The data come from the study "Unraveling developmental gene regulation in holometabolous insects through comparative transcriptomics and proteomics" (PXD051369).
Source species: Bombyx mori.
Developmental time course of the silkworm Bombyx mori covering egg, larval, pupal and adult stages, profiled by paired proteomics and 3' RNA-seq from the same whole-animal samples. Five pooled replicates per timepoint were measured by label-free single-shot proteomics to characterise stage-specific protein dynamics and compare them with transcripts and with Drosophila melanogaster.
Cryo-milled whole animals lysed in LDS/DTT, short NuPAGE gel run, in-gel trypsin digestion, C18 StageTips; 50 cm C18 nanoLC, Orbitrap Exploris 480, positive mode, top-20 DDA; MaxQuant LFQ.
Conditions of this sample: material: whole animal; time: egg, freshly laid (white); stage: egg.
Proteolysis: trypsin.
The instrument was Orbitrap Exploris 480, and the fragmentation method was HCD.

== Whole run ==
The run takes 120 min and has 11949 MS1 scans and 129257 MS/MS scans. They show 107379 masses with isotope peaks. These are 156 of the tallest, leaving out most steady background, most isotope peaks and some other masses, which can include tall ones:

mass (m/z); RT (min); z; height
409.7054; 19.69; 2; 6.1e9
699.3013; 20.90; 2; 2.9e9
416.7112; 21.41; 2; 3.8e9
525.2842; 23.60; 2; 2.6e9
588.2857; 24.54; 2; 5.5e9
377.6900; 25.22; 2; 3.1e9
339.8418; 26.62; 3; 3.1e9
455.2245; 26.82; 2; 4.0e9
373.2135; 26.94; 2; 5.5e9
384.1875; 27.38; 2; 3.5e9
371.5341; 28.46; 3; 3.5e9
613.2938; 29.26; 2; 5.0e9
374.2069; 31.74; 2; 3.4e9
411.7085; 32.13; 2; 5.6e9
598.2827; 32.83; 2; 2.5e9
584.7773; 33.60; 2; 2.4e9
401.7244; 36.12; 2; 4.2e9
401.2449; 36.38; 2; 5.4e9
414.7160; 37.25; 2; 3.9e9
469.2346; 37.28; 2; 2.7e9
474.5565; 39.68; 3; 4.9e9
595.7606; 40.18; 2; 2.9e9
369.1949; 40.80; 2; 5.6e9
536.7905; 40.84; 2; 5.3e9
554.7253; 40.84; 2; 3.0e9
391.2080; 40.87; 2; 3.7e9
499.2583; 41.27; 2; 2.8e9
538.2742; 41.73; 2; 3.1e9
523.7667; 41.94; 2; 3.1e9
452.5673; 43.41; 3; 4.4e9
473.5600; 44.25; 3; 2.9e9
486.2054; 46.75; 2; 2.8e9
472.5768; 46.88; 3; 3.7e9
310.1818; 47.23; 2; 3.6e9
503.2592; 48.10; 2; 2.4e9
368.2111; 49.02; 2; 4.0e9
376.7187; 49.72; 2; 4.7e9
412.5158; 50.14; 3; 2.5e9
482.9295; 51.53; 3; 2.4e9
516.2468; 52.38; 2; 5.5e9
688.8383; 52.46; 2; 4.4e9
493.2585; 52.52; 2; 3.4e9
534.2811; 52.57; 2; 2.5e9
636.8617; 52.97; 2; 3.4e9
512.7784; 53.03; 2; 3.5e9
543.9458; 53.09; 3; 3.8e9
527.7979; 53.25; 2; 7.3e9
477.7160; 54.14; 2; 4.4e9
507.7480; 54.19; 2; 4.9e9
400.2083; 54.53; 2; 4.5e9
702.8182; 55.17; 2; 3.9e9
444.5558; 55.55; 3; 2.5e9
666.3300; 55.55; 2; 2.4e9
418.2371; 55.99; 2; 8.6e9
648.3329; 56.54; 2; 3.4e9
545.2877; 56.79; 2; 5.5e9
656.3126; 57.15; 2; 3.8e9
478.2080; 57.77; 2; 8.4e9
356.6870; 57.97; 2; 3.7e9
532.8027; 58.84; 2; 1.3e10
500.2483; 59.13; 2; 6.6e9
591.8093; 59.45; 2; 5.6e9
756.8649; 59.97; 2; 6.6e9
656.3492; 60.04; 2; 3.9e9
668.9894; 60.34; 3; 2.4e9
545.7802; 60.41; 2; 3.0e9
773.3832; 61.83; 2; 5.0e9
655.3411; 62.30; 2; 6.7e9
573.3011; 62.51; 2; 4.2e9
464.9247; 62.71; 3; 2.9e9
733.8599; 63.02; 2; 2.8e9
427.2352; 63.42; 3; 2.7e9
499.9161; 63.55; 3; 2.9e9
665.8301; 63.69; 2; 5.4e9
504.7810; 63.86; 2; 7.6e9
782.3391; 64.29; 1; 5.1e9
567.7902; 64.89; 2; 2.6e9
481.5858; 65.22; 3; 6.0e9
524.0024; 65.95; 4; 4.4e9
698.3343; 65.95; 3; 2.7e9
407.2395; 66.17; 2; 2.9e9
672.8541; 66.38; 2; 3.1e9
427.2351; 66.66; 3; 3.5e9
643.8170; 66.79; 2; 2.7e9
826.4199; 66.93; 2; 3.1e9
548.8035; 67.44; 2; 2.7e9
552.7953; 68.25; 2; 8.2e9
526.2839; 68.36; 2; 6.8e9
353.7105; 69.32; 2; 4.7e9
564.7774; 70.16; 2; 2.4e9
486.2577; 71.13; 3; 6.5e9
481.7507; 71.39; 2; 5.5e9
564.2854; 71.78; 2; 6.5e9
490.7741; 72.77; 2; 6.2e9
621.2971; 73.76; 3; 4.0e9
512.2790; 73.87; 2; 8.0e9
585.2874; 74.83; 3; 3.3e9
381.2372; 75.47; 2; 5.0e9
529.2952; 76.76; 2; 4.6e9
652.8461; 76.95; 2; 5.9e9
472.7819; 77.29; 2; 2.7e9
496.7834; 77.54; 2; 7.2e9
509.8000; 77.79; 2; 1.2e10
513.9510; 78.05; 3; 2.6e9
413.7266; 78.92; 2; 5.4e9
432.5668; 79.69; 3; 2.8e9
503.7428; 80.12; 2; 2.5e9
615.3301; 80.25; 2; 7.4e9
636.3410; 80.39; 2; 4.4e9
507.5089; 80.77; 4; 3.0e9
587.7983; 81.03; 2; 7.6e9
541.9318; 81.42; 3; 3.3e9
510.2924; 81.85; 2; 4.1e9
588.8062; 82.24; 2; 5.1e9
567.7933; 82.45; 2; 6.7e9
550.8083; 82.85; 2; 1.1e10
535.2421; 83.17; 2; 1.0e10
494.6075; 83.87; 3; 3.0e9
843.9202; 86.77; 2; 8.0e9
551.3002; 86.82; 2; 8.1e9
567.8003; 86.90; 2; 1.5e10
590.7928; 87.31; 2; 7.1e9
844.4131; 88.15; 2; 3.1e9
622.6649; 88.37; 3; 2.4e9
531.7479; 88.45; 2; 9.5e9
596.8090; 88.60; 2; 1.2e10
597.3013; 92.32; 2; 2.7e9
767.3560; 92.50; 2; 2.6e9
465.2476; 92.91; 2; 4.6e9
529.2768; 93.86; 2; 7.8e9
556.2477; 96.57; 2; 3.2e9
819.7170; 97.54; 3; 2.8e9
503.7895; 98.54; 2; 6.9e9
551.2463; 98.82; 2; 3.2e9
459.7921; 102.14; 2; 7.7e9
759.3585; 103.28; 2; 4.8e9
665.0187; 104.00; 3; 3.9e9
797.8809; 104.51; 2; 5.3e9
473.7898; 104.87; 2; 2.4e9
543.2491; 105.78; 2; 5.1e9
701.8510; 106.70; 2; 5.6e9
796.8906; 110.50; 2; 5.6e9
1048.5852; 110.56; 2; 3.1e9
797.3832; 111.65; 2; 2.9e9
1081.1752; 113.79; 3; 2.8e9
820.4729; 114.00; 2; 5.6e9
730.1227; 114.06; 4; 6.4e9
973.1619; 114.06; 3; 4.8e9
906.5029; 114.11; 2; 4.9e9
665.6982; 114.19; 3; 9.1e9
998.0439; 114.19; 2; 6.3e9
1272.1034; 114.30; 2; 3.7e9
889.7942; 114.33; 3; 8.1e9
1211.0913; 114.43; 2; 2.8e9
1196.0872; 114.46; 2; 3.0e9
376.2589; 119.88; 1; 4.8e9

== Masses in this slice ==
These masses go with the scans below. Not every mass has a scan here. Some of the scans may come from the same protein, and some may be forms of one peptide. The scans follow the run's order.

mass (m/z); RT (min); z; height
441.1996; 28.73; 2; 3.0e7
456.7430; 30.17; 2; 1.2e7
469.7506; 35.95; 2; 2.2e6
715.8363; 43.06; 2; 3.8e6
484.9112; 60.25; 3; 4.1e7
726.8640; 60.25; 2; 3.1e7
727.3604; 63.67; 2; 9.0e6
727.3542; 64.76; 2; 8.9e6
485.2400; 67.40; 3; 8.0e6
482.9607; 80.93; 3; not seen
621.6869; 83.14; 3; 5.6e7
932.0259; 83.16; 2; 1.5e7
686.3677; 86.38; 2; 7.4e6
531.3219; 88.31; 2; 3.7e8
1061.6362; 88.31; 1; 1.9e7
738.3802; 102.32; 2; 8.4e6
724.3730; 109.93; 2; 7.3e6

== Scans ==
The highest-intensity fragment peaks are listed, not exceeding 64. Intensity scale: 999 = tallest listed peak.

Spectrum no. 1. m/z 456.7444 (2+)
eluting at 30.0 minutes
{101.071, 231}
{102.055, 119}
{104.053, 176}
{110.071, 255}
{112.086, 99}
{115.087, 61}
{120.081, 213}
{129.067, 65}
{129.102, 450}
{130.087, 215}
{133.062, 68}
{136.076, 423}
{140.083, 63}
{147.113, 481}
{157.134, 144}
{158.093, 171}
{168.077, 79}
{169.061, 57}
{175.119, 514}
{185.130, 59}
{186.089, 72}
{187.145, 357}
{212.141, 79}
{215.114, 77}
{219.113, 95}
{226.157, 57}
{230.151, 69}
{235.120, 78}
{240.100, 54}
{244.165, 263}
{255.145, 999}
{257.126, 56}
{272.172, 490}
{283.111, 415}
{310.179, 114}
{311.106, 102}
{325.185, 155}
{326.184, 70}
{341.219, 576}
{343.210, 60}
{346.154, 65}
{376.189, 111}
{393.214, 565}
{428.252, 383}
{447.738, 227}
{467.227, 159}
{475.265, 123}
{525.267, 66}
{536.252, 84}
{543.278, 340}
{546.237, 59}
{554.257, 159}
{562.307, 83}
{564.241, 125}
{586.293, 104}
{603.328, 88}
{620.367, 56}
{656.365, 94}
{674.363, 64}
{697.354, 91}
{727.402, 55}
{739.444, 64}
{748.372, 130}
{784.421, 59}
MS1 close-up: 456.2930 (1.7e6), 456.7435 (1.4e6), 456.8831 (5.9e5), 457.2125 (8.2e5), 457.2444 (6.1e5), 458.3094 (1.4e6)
Rank 1: QGAIDSPPK, 99%
Source protein: Enoyl reductase (ER) domain-containing protein (100101183, A0A8R2C9J6)
Fragment matches:
101.071	a1
129.102	y1-18
130.087	y1-17
147.113	y1
158.093	a2
168.077	b2-18
169.061	b2-17
186.089	b2
226.157	y2-18
240.100	b3-17
244.165	y2
257.126	b3
341.219	y3
428.252	y4
447.738	parent-18^2
467.227	b5-18
525.267	y5-18
543.278	y5
554.257	b6-18
656.365	y6
727.402	y7
748.372	b8-18
784.421	y8

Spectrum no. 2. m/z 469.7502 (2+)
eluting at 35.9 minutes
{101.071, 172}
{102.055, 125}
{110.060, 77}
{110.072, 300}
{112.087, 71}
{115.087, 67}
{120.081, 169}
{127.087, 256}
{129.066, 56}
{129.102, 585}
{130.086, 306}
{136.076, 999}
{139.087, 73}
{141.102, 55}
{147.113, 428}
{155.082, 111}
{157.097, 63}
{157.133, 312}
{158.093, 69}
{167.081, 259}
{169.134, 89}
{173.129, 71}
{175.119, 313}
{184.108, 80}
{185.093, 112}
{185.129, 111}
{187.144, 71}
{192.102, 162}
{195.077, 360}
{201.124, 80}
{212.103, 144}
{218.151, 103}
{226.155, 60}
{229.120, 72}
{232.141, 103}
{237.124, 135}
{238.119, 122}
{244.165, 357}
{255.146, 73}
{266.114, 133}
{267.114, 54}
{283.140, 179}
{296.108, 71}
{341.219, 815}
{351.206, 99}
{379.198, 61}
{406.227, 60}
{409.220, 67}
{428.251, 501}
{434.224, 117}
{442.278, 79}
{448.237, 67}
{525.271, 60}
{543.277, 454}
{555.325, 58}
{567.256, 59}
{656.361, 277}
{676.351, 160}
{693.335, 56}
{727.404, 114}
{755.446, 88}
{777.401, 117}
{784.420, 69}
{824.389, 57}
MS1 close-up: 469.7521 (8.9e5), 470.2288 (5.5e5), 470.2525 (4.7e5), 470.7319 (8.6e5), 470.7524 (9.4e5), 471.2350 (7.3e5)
Against scan 1, the neutral mass is about 26.01 Da heavier. The peaks in common include scan 1's y1, y2, y3, y4, y5, y6, y7 and y8. Moved by the same mass: that scan's b2 to 212.103, b3 to 283.140.
Rank 1: [Delta:H(2)C(2)]-QGAIDSPPK, 85%
Source protein: Enoyl reductase (ER) domain-containing protein (100101183, A0A8R2C9J6)
Fragment matches:
101.071	immonium Q
127.087	a1
129.066	int GA
129.102	y1-18
130.086	y1-17
147.113	y1
155.082	b1
157.097	int SP-28
157.133	int AI-28
167.081	int SP-18
184.108	a2
185.093	int SP
185.129	int AI
195.077	b2-17
201.124	int ID-28
212.103	b2
226.155	y2-18
229.120	int ID
244.165	y2
255.146	a3
266.114	b3-17
283.140	b3
341.219	y3
379.198	b4-17
428.251	y4
525.271	y5-18
543.277	y5
656.361	y6
727.404	y7
784.420	y8

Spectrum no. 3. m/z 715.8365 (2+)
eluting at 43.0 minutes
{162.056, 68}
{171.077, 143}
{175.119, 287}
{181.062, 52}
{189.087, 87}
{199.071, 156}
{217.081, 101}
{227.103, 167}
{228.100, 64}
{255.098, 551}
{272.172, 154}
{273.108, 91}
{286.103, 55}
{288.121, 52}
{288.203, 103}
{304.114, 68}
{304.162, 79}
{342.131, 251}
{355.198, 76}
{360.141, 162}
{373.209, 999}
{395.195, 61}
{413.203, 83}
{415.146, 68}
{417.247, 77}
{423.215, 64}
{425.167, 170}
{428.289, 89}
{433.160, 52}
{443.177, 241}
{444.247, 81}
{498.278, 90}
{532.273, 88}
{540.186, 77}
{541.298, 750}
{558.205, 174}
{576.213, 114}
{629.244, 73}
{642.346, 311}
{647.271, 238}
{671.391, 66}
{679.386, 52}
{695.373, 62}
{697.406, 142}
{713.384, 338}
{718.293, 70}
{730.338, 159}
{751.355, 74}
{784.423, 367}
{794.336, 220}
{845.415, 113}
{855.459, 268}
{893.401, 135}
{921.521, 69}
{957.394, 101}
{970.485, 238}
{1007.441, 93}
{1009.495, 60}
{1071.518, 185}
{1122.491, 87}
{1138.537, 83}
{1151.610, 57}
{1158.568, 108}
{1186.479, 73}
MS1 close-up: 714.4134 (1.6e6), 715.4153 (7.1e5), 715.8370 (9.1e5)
Rank 1: [Acetyl]-TESTDAAATPAPEK, 99%
Source protein: Enoyl reductase (ER) domain-containing protein (100101183, A0A8R2C9J6)
Fragment matches:
171.077	int ST-18
189.087	int ST
199.071	int ES-18
217.081	int ES
227.103	int PE
255.098	b2-18
273.108	b2
286.103	int STD-18
288.121	int TDA
304.114	int STD
342.131	b3-18
355.198	y3-18
360.141	b3
373.209	y3
395.195	int PAPE
433.160	int ESTD
443.177	b4-18
444.247	y4
541.298	y5
558.205	b5-18
576.213	b5
629.244	b6-18
642.346	y6
695.373	y7-18
713.384	y7
718.293	b7
784.423	y8
855.459	y9
970.485	y10
1158.568	y12
Probable co-eluting peptide: GSTDNYM[Oxidation]DDIER, charge 2, m/z 716.29; its peaks: y1 175.119, y2 304.162, y3 417.247, y4 532.273, y6 794.336, y7 957.394

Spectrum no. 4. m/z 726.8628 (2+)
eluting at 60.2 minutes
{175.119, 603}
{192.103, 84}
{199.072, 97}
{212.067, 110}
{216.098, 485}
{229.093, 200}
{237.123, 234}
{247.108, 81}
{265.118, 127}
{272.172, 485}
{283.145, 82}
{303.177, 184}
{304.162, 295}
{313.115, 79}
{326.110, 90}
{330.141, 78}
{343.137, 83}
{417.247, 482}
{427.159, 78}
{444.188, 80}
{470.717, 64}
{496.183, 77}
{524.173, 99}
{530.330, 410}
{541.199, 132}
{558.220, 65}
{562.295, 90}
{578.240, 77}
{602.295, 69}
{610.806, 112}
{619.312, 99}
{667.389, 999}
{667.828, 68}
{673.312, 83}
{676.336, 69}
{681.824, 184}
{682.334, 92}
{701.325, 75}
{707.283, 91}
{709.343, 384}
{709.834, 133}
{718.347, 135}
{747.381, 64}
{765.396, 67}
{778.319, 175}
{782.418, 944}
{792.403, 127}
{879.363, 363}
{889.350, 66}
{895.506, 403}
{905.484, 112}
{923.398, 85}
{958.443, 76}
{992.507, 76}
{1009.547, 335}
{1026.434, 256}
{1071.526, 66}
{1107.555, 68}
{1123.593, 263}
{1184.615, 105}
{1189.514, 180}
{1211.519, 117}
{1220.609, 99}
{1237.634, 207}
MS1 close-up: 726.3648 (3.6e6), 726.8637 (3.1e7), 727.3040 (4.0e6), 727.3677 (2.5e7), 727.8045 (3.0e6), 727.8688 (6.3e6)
Rank 1: TNNNNIDHLLER, 99%
Source protein: Enoyl reductase (ER) domain-containing protein (100101183, A0A8R2C9J6)
Fragment matches:
175.119	y1
199.072	b2-17
216.098	b2
229.093	int NN
304.162	y2
313.115	b3-17
330.141	b3
343.137	int NNN
417.247	y3
427.159	b4-17
444.188	b4
530.330	y4
541.199	b5-17
558.220	b5
562.295	y9^2
610.806	y10-17^2
619.312	y10^2
667.389	y5
667.828	y11-17^2
676.336	y11^2
718.347	parent-17^2
765.396	y6-17
782.418	y6
895.506	y7
923.398	b8
992.507	y8-17
1009.547	y8
1123.593	y9
1220.609	y10-17
1237.634	y10

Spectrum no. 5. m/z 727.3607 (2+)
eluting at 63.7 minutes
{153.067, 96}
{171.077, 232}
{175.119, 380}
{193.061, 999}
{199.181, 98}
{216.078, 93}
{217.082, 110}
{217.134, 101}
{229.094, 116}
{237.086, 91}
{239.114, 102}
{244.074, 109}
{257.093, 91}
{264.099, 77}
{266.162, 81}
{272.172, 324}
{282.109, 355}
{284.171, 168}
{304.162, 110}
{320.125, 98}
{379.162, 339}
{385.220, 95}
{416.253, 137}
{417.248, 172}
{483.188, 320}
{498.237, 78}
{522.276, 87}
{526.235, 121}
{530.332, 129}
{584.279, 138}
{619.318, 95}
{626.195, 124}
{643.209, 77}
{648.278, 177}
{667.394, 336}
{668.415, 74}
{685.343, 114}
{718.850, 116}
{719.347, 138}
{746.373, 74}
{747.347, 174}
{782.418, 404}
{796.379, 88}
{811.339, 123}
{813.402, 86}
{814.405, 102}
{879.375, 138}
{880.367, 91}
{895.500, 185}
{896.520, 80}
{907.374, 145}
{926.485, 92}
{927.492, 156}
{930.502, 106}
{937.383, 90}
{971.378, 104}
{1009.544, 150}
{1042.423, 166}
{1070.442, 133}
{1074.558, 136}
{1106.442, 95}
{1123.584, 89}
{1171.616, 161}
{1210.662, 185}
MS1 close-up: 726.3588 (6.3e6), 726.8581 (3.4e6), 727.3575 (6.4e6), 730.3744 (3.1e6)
Compared with scan 4, the neutral mass is about 1.00 Da heavier. Recurring here: scan 4's y3, y4, y5, y6, y7, y8, y9 and y10^2.
Rank 1: TN[Deamidated]NNNIDHLLER, 80%; or TNNNNIDHLLER via the M+1 peak, 5%
Source protein: Enoyl reductase (ER) domain-containing protein (100101183, A0A8R2C9J6)
Fragment matches (first sequence):
175.119	y1
217.082	b2
304.162	y2
417.248	y3
530.332	y4
619.318	y10^2
667.394	y5
718.850	parent-17^2
719.347	parent-17^2 isotope
782.418	y6
895.500	y7
1009.544	y8
1123.584	y9

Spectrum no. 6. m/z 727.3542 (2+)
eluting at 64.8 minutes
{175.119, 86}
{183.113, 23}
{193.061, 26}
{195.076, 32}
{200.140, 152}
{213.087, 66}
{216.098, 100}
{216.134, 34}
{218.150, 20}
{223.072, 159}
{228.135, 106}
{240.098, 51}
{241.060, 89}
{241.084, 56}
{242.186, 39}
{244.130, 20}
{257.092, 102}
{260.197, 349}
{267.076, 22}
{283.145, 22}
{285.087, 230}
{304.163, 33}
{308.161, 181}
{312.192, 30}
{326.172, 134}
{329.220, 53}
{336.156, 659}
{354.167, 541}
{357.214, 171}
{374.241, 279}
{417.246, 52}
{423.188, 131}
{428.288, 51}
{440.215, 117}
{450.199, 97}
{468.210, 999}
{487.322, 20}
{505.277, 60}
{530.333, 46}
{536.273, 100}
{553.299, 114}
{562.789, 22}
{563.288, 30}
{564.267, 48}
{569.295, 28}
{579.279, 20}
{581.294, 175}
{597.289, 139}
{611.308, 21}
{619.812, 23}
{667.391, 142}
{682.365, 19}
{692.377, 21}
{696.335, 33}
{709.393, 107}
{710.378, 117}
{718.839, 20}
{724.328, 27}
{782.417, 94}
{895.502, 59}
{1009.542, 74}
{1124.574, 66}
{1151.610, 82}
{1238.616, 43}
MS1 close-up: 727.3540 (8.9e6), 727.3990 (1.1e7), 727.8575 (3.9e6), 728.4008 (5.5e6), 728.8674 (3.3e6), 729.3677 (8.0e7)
Relative to scan 4, the neutral mass is about 0.98 Da heavier. The peaks in common include scan 4's y1, y2, y3, y4, y5, y6, y7 and y8. Moved by the same mass, divided by the ion's charge: that scan's y9 to 1124.574, y9^2 to 562.789, y10 to 1238.616, y10^2 to 619.812.
Rank 1: TNNN[Deamidated]NIDHLLER, 90%
Source protein: Enoyl reductase (ER) domain-containing protein (100101183, A0A8R2C9J6)
Fragment matches:
175.119	y1
216.098	b2
304.163	y2
417.246	y3
505.277	y8^2
530.333	y4
562.789	y9^2
563.288	y9^2 isotope
619.812	y10^2
667.391	y5
718.839	parent-17^2
782.417	y6
895.502	y7
1009.542	y8
1124.574	y9
1238.616	y10

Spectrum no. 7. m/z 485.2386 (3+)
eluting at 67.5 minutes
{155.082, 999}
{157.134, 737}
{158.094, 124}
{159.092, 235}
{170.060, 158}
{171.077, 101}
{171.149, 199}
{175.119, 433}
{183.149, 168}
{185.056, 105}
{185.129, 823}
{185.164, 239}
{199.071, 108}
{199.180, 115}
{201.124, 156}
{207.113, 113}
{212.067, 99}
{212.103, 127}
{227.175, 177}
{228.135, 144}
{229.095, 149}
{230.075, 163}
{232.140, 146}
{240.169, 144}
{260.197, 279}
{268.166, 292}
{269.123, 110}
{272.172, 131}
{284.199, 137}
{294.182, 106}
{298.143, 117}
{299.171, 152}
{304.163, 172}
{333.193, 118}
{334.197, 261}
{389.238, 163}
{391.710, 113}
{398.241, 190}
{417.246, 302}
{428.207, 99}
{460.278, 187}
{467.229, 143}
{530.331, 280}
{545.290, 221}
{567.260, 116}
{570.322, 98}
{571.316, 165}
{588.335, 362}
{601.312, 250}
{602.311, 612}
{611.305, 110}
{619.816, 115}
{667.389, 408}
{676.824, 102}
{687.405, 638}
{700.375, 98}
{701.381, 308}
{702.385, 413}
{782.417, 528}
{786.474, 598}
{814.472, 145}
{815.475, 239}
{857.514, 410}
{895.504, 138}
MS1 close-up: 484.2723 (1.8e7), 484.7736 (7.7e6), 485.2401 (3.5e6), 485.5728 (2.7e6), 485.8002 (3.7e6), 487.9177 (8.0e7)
Rank 1: TNN[Deamidated]NNIDHLLER, 40%; or TNNN[Deamidated]NIDHLLER, 30%; or TNNNN[Deamidated]IDHLLER, 20%; or TN[Deamidated]NNNIDHLLER, 10%
Source protein: Enoyl reductase (ER) domain-containing protein (100101183, A0A8R2C9J6)
Fragment matches (first sequence):
158.094	y1-17
175.119	y1
199.071	b2-17
304.163	y2
334.197	y5^2
391.710	y6^2
417.246	y3
530.331	y4
567.260	b10-17^2
611.305	y10-17^2
619.816	y10^2
667.389	y5
676.824	y11^2
782.417	y6
895.504	y7

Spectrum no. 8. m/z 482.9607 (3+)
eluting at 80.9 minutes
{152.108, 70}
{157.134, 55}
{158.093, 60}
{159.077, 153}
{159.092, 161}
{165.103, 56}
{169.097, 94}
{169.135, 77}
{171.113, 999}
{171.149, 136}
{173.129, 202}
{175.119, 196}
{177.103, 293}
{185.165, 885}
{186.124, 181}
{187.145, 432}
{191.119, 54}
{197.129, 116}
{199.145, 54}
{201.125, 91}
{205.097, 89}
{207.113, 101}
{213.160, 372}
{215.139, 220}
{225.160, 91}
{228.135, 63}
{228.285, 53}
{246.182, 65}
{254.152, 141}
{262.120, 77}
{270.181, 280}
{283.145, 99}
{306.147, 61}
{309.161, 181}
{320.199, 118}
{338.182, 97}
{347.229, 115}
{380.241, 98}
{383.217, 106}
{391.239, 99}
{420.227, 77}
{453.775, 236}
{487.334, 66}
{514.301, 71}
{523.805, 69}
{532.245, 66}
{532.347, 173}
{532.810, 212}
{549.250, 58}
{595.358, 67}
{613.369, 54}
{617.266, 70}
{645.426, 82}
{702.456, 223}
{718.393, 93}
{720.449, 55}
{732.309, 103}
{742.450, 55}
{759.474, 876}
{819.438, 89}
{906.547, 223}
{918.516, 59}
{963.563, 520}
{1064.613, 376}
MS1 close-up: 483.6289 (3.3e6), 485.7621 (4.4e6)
Rank 1: AVVLTGFGGLK[Carbamidomethyl]TVK, 90%
Source protein: Enoyl reductase (ER) domain-containing protein (100101183, A0A8R2C9J6)
Fragment matches:
159.077	int TG
171.113	b2
171.149	int VV-28
173.129	int TV-28
177.103	int GF-28
185.165	int VL-28
187.145	int LT-28
197.129	int LT-18
199.145	int VV
201.125	int TV
205.097	int GF
213.160	int VL
215.139	int LT
228.135	int GGL
246.182	y2
262.120	int GFG
270.181	b3
306.147	int TGF
347.229	y3
380.241	y7^2
453.775	y8^2
523.805	y10-18^2
532.347	y4
532.810	y10^2
645.426	y5
702.456	y6
742.450	y7-17
759.474	y7
906.547	y8
963.563	y9
1064.613	y10

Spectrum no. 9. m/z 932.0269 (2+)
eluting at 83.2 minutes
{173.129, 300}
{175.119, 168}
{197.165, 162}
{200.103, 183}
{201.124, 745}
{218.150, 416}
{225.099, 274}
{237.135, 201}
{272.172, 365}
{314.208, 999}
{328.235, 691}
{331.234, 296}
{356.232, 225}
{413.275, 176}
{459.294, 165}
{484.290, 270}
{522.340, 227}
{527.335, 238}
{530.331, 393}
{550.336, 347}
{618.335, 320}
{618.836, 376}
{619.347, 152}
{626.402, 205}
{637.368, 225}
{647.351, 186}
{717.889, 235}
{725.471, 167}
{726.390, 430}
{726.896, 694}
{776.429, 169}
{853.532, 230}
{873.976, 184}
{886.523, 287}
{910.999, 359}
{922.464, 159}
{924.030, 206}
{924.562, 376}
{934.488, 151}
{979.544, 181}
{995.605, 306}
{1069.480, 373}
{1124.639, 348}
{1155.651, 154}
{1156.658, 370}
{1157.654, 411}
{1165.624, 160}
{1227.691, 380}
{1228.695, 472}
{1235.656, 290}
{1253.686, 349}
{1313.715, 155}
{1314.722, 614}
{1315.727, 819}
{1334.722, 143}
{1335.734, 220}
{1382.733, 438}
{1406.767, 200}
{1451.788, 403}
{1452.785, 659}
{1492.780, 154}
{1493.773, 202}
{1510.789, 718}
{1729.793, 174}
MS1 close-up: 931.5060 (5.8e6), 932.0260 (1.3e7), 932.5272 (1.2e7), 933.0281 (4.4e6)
Rank 1: SLLVHSAGGGVGQAVAQLAK, 99%
Source protein: Enoyl reductase (ER) domain-containing protein (100101183, A0A8R2C9J6)
Fragment matches:
173.129	a2
201.124	b2
218.150	y2
314.208	b3
331.234	y3
413.275	b4
459.294	y4
522.340	a5
530.331	y5
550.336	b5
637.368	b6
1155.651	y13
1313.715	y15

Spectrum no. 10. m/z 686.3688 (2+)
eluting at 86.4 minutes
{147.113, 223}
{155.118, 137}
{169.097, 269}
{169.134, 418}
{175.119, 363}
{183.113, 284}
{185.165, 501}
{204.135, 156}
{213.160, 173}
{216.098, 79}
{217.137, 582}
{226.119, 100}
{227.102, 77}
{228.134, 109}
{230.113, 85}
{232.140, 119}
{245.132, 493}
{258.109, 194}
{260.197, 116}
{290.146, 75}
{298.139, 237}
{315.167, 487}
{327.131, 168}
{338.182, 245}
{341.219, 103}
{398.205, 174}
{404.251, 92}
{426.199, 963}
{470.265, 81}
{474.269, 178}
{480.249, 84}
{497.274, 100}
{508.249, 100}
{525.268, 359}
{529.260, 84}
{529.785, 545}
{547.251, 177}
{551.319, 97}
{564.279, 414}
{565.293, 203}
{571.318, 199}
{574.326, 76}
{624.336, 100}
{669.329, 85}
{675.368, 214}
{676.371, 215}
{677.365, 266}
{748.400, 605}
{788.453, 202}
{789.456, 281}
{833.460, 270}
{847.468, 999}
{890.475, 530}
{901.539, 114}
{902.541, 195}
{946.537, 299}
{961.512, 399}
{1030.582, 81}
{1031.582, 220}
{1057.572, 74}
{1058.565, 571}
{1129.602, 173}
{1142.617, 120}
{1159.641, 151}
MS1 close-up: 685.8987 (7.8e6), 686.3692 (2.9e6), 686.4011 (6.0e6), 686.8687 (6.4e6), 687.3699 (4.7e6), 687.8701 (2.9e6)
Rank 1: [Delta:H(2)C(2)]-VGDQVVALPEYR, 90%
Source protein: Enoyl reductase (ER) domain-containing protein (100101183, A0A8R2C9J6)
Fragment matches:
155.118	a2
175.119	y1
183.113	b2
298.139	b3
338.182	y2
398.205	a4
426.199	b4
497.274	a5
525.268	b5
547.251	y4-17
564.279	y4
624.336	b6
677.365	y5
748.400	y6
847.468	y7
946.537	y8
1057.572	y9-17

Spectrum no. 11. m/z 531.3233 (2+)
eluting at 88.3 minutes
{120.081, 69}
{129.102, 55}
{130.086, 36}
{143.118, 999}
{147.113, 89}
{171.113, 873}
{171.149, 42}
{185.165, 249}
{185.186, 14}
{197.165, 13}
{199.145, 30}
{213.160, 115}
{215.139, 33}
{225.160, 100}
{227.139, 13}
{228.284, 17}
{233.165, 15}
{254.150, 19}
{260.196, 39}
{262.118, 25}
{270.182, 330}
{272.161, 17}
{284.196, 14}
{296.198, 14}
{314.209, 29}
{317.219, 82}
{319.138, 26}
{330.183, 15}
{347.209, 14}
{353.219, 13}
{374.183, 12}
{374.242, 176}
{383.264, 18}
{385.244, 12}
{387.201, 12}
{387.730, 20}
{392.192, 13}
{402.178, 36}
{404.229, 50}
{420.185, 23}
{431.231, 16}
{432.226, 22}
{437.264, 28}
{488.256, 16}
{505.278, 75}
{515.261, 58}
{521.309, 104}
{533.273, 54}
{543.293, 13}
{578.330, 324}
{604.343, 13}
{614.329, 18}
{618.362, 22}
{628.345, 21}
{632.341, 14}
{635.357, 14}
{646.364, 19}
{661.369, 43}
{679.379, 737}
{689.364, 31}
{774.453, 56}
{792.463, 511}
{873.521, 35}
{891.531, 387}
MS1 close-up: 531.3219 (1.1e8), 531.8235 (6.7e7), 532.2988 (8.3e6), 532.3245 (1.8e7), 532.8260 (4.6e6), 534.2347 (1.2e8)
Relative to scan 8, this peptide measures about 385.23 Da lighter. Recurring here: that scan's b2 and b3. Moved by the same mass: that scan's y4 to 147.113 (y1 here), y5 to 260.196 (y2 here), y6 to 317.219 (y3 here), y7 to 374.242 (y4 here), y8 to 521.309 (y5 here).
Rank 1: AVVLTGFGGLK, 99%
Source protein: Enoyl reductase (ER) domain-containing protein (100101183, A0A8R2C9J6)
Fragment matches:
120.081	immonium F
129.102	y1-18
130.086	y1-17
143.118	a2
147.113	y1
171.113	b2
171.149	int VV-28
185.165	int VL-28
199.145	int VV
213.160	int VL
215.139	int LT
254.150	int LTG-18
260.196	y2
262.118	int GFG
270.182	b3
272.161	int LTG
296.198	int VLT-18
314.209	int VLT
317.219	y3
319.138	int GFGG
374.242	y4
383.264	b4
387.730	y8-18^2
437.264	y9-18^2
521.309	y5
578.330	y6
661.369	y7-18
679.379	y7
774.453	y8-18
792.463	y8
873.521	y9-18
891.531	y9

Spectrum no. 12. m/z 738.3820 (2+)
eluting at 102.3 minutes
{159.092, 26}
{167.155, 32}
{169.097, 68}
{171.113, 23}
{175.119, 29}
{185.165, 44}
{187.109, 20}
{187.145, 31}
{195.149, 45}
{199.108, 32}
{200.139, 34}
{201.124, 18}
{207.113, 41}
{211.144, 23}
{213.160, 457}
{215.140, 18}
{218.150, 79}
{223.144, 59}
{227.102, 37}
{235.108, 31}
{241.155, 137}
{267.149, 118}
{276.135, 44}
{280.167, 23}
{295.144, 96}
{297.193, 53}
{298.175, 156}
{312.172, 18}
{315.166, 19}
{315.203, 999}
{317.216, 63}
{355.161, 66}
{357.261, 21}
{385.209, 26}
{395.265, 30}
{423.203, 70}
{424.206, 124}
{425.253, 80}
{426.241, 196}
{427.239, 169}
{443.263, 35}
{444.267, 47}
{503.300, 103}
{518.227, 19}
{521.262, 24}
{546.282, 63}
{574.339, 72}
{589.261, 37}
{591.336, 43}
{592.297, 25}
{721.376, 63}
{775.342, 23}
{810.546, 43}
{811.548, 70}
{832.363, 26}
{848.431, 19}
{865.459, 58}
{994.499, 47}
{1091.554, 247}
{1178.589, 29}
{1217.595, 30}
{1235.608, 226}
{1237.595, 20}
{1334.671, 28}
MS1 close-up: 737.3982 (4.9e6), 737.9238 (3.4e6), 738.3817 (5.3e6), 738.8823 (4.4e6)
Rank 1: ISPSM[Oxidation]TKSNEIPR, 30%
Source protein: C2 domain-containing protein (A0A8R2DPT6), if the peptide is right
Fragment matches:
175.119	y1
201.124	b2
280.167	b3-18
298.175	b3
385.209	b4
546.282	y9^2
1091.554	y9
1178.589	y10

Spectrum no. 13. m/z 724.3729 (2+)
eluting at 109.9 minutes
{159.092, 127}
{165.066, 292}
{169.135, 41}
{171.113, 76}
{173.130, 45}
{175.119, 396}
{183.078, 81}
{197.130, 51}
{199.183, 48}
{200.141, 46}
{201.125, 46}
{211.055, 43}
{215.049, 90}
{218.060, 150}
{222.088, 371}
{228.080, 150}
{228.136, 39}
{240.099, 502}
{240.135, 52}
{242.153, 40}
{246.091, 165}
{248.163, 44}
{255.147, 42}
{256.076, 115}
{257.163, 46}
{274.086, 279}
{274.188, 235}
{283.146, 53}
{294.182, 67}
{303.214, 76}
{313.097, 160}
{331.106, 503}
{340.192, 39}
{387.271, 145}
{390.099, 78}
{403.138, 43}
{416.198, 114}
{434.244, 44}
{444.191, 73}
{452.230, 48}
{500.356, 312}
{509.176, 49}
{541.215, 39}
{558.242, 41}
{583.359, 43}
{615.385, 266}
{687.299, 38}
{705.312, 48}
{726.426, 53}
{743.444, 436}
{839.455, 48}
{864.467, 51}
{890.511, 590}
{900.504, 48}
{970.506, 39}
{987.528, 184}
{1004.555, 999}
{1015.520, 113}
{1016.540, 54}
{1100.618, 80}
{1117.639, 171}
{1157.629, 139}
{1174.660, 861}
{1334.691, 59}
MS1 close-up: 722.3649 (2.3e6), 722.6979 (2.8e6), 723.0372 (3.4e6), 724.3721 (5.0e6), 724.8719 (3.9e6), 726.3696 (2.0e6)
Rank 1: [Acetyl]-AC[Carbamidomethyl]GLNFQDLIVR, 85%
Source protein: Enoyl reductase (ER) domain-containing protein (100101183, A0A8R2C9J6)
Fragment matches:
171.113	int GL
175.119	y1
200.141	int LN-28
218.060	int C[Carbamidomethyl]G
228.136	int LN
246.091	a2
256.076	b2-18
257.163	y2-17
274.086	b2
274.188	y2
313.097	b3-18
331.106	b3
387.271	y3
416.198	a4
444.191	b4
500.356	y4
615.385	y5
687.299	b6-18
743.444	y6
890.511	y7
987.528	y8-17
1004.555	y8
1100.618	y9-17
1117.639	y9
1157.629	y10-17
1174.660	y10
1334.691	y11

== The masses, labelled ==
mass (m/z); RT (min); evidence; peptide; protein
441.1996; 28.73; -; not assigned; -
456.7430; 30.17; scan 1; QGAIDSPPK; Enoyl reductase (ER) domain-containing protein (A0A8R2C9J6)
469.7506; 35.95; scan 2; [Delta:H(2)C(2)]-QGAIDSPPK; Enoyl reductase (ER) domain-containing protein (A0A8R2C9J6)
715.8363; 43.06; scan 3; [Acetyl]-TESTDAAATPAPEK; Enoyl reductase (ER) domain-containing protein (A0A8R2C9J6)
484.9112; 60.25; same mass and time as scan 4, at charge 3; TNNNNIDHLLER; Enoyl reductase (ER) domain-containing protein (A0A8R2C9J6)
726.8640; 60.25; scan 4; TNNNNIDHLLER; Enoyl reductase (ER) domain-containing protein (A0A8R2C9J6)
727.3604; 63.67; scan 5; TN[Deamidated]NNNIDHLLER (uncertain); Enoyl reductase (ER) domain-containing protein (A0A8R2C9J6)
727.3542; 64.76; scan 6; TNNN[Deamidated]NIDHLLER; Enoyl reductase (ER) domain-containing protein (A0A8R2C9J6)
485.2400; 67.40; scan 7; TNN[Deamidated]NNIDHLLER (site uncertain); Enoyl reductase (ER) domain-containing protein (A0A8R2C9J6)
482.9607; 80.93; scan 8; AVVLTGFGGLK[Carbamidomethyl]TVK; Enoyl reductase (ER) domain-containing protein (A0A8R2C9J6)
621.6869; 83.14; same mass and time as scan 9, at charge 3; SLLVHSAGGGVGQAVAQLAK; Enoyl reductase (ER) domain-containing protein (A0A8R2C9J6)
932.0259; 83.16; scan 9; SLLVHSAGGGVGQAVAQLAK; Enoyl reductase (ER) domain-containing protein (A0A8R2C9J6)
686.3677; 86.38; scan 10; [Delta:H(2)C(2)]-VGDQVVALPEYR; Enoyl reductase (ER) domain-containing protein (A0A8R2C9J6)
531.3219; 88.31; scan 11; AVVLTGFGGLK; Enoyl reductase (ER) domain-containing protein (A0A8R2C9J6)
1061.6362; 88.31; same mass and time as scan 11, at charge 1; AVVLTGFGGLK; Enoyl reductase (ER) domain-containing protein (A0A8R2C9J6)
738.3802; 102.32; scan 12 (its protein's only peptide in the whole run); ISPSM[Oxidation]TKSNEIPR (only a guess); C2 domain-containing protein (A0A8R2DPT6), if the peptide is right (rests on one peptide)
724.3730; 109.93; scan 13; [Acetyl]-AC[Carbamidomethyl]GLNFQDLIVR; Enoyl reductase (ER) domain-containing protein (A0A8R2C9J6)

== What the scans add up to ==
- Scans 1, 2, 3, 4, 5, 6, 7, 8, 9, 10, 11 and 13: 8 peptides of Enoyl reductase (ER) domain-containing protein (100101183, A0A8R2C9J6). These scans cover residues 2-15, 50-63, 83-103, 128-139, 189-208 and 229-240 of its 460 residues.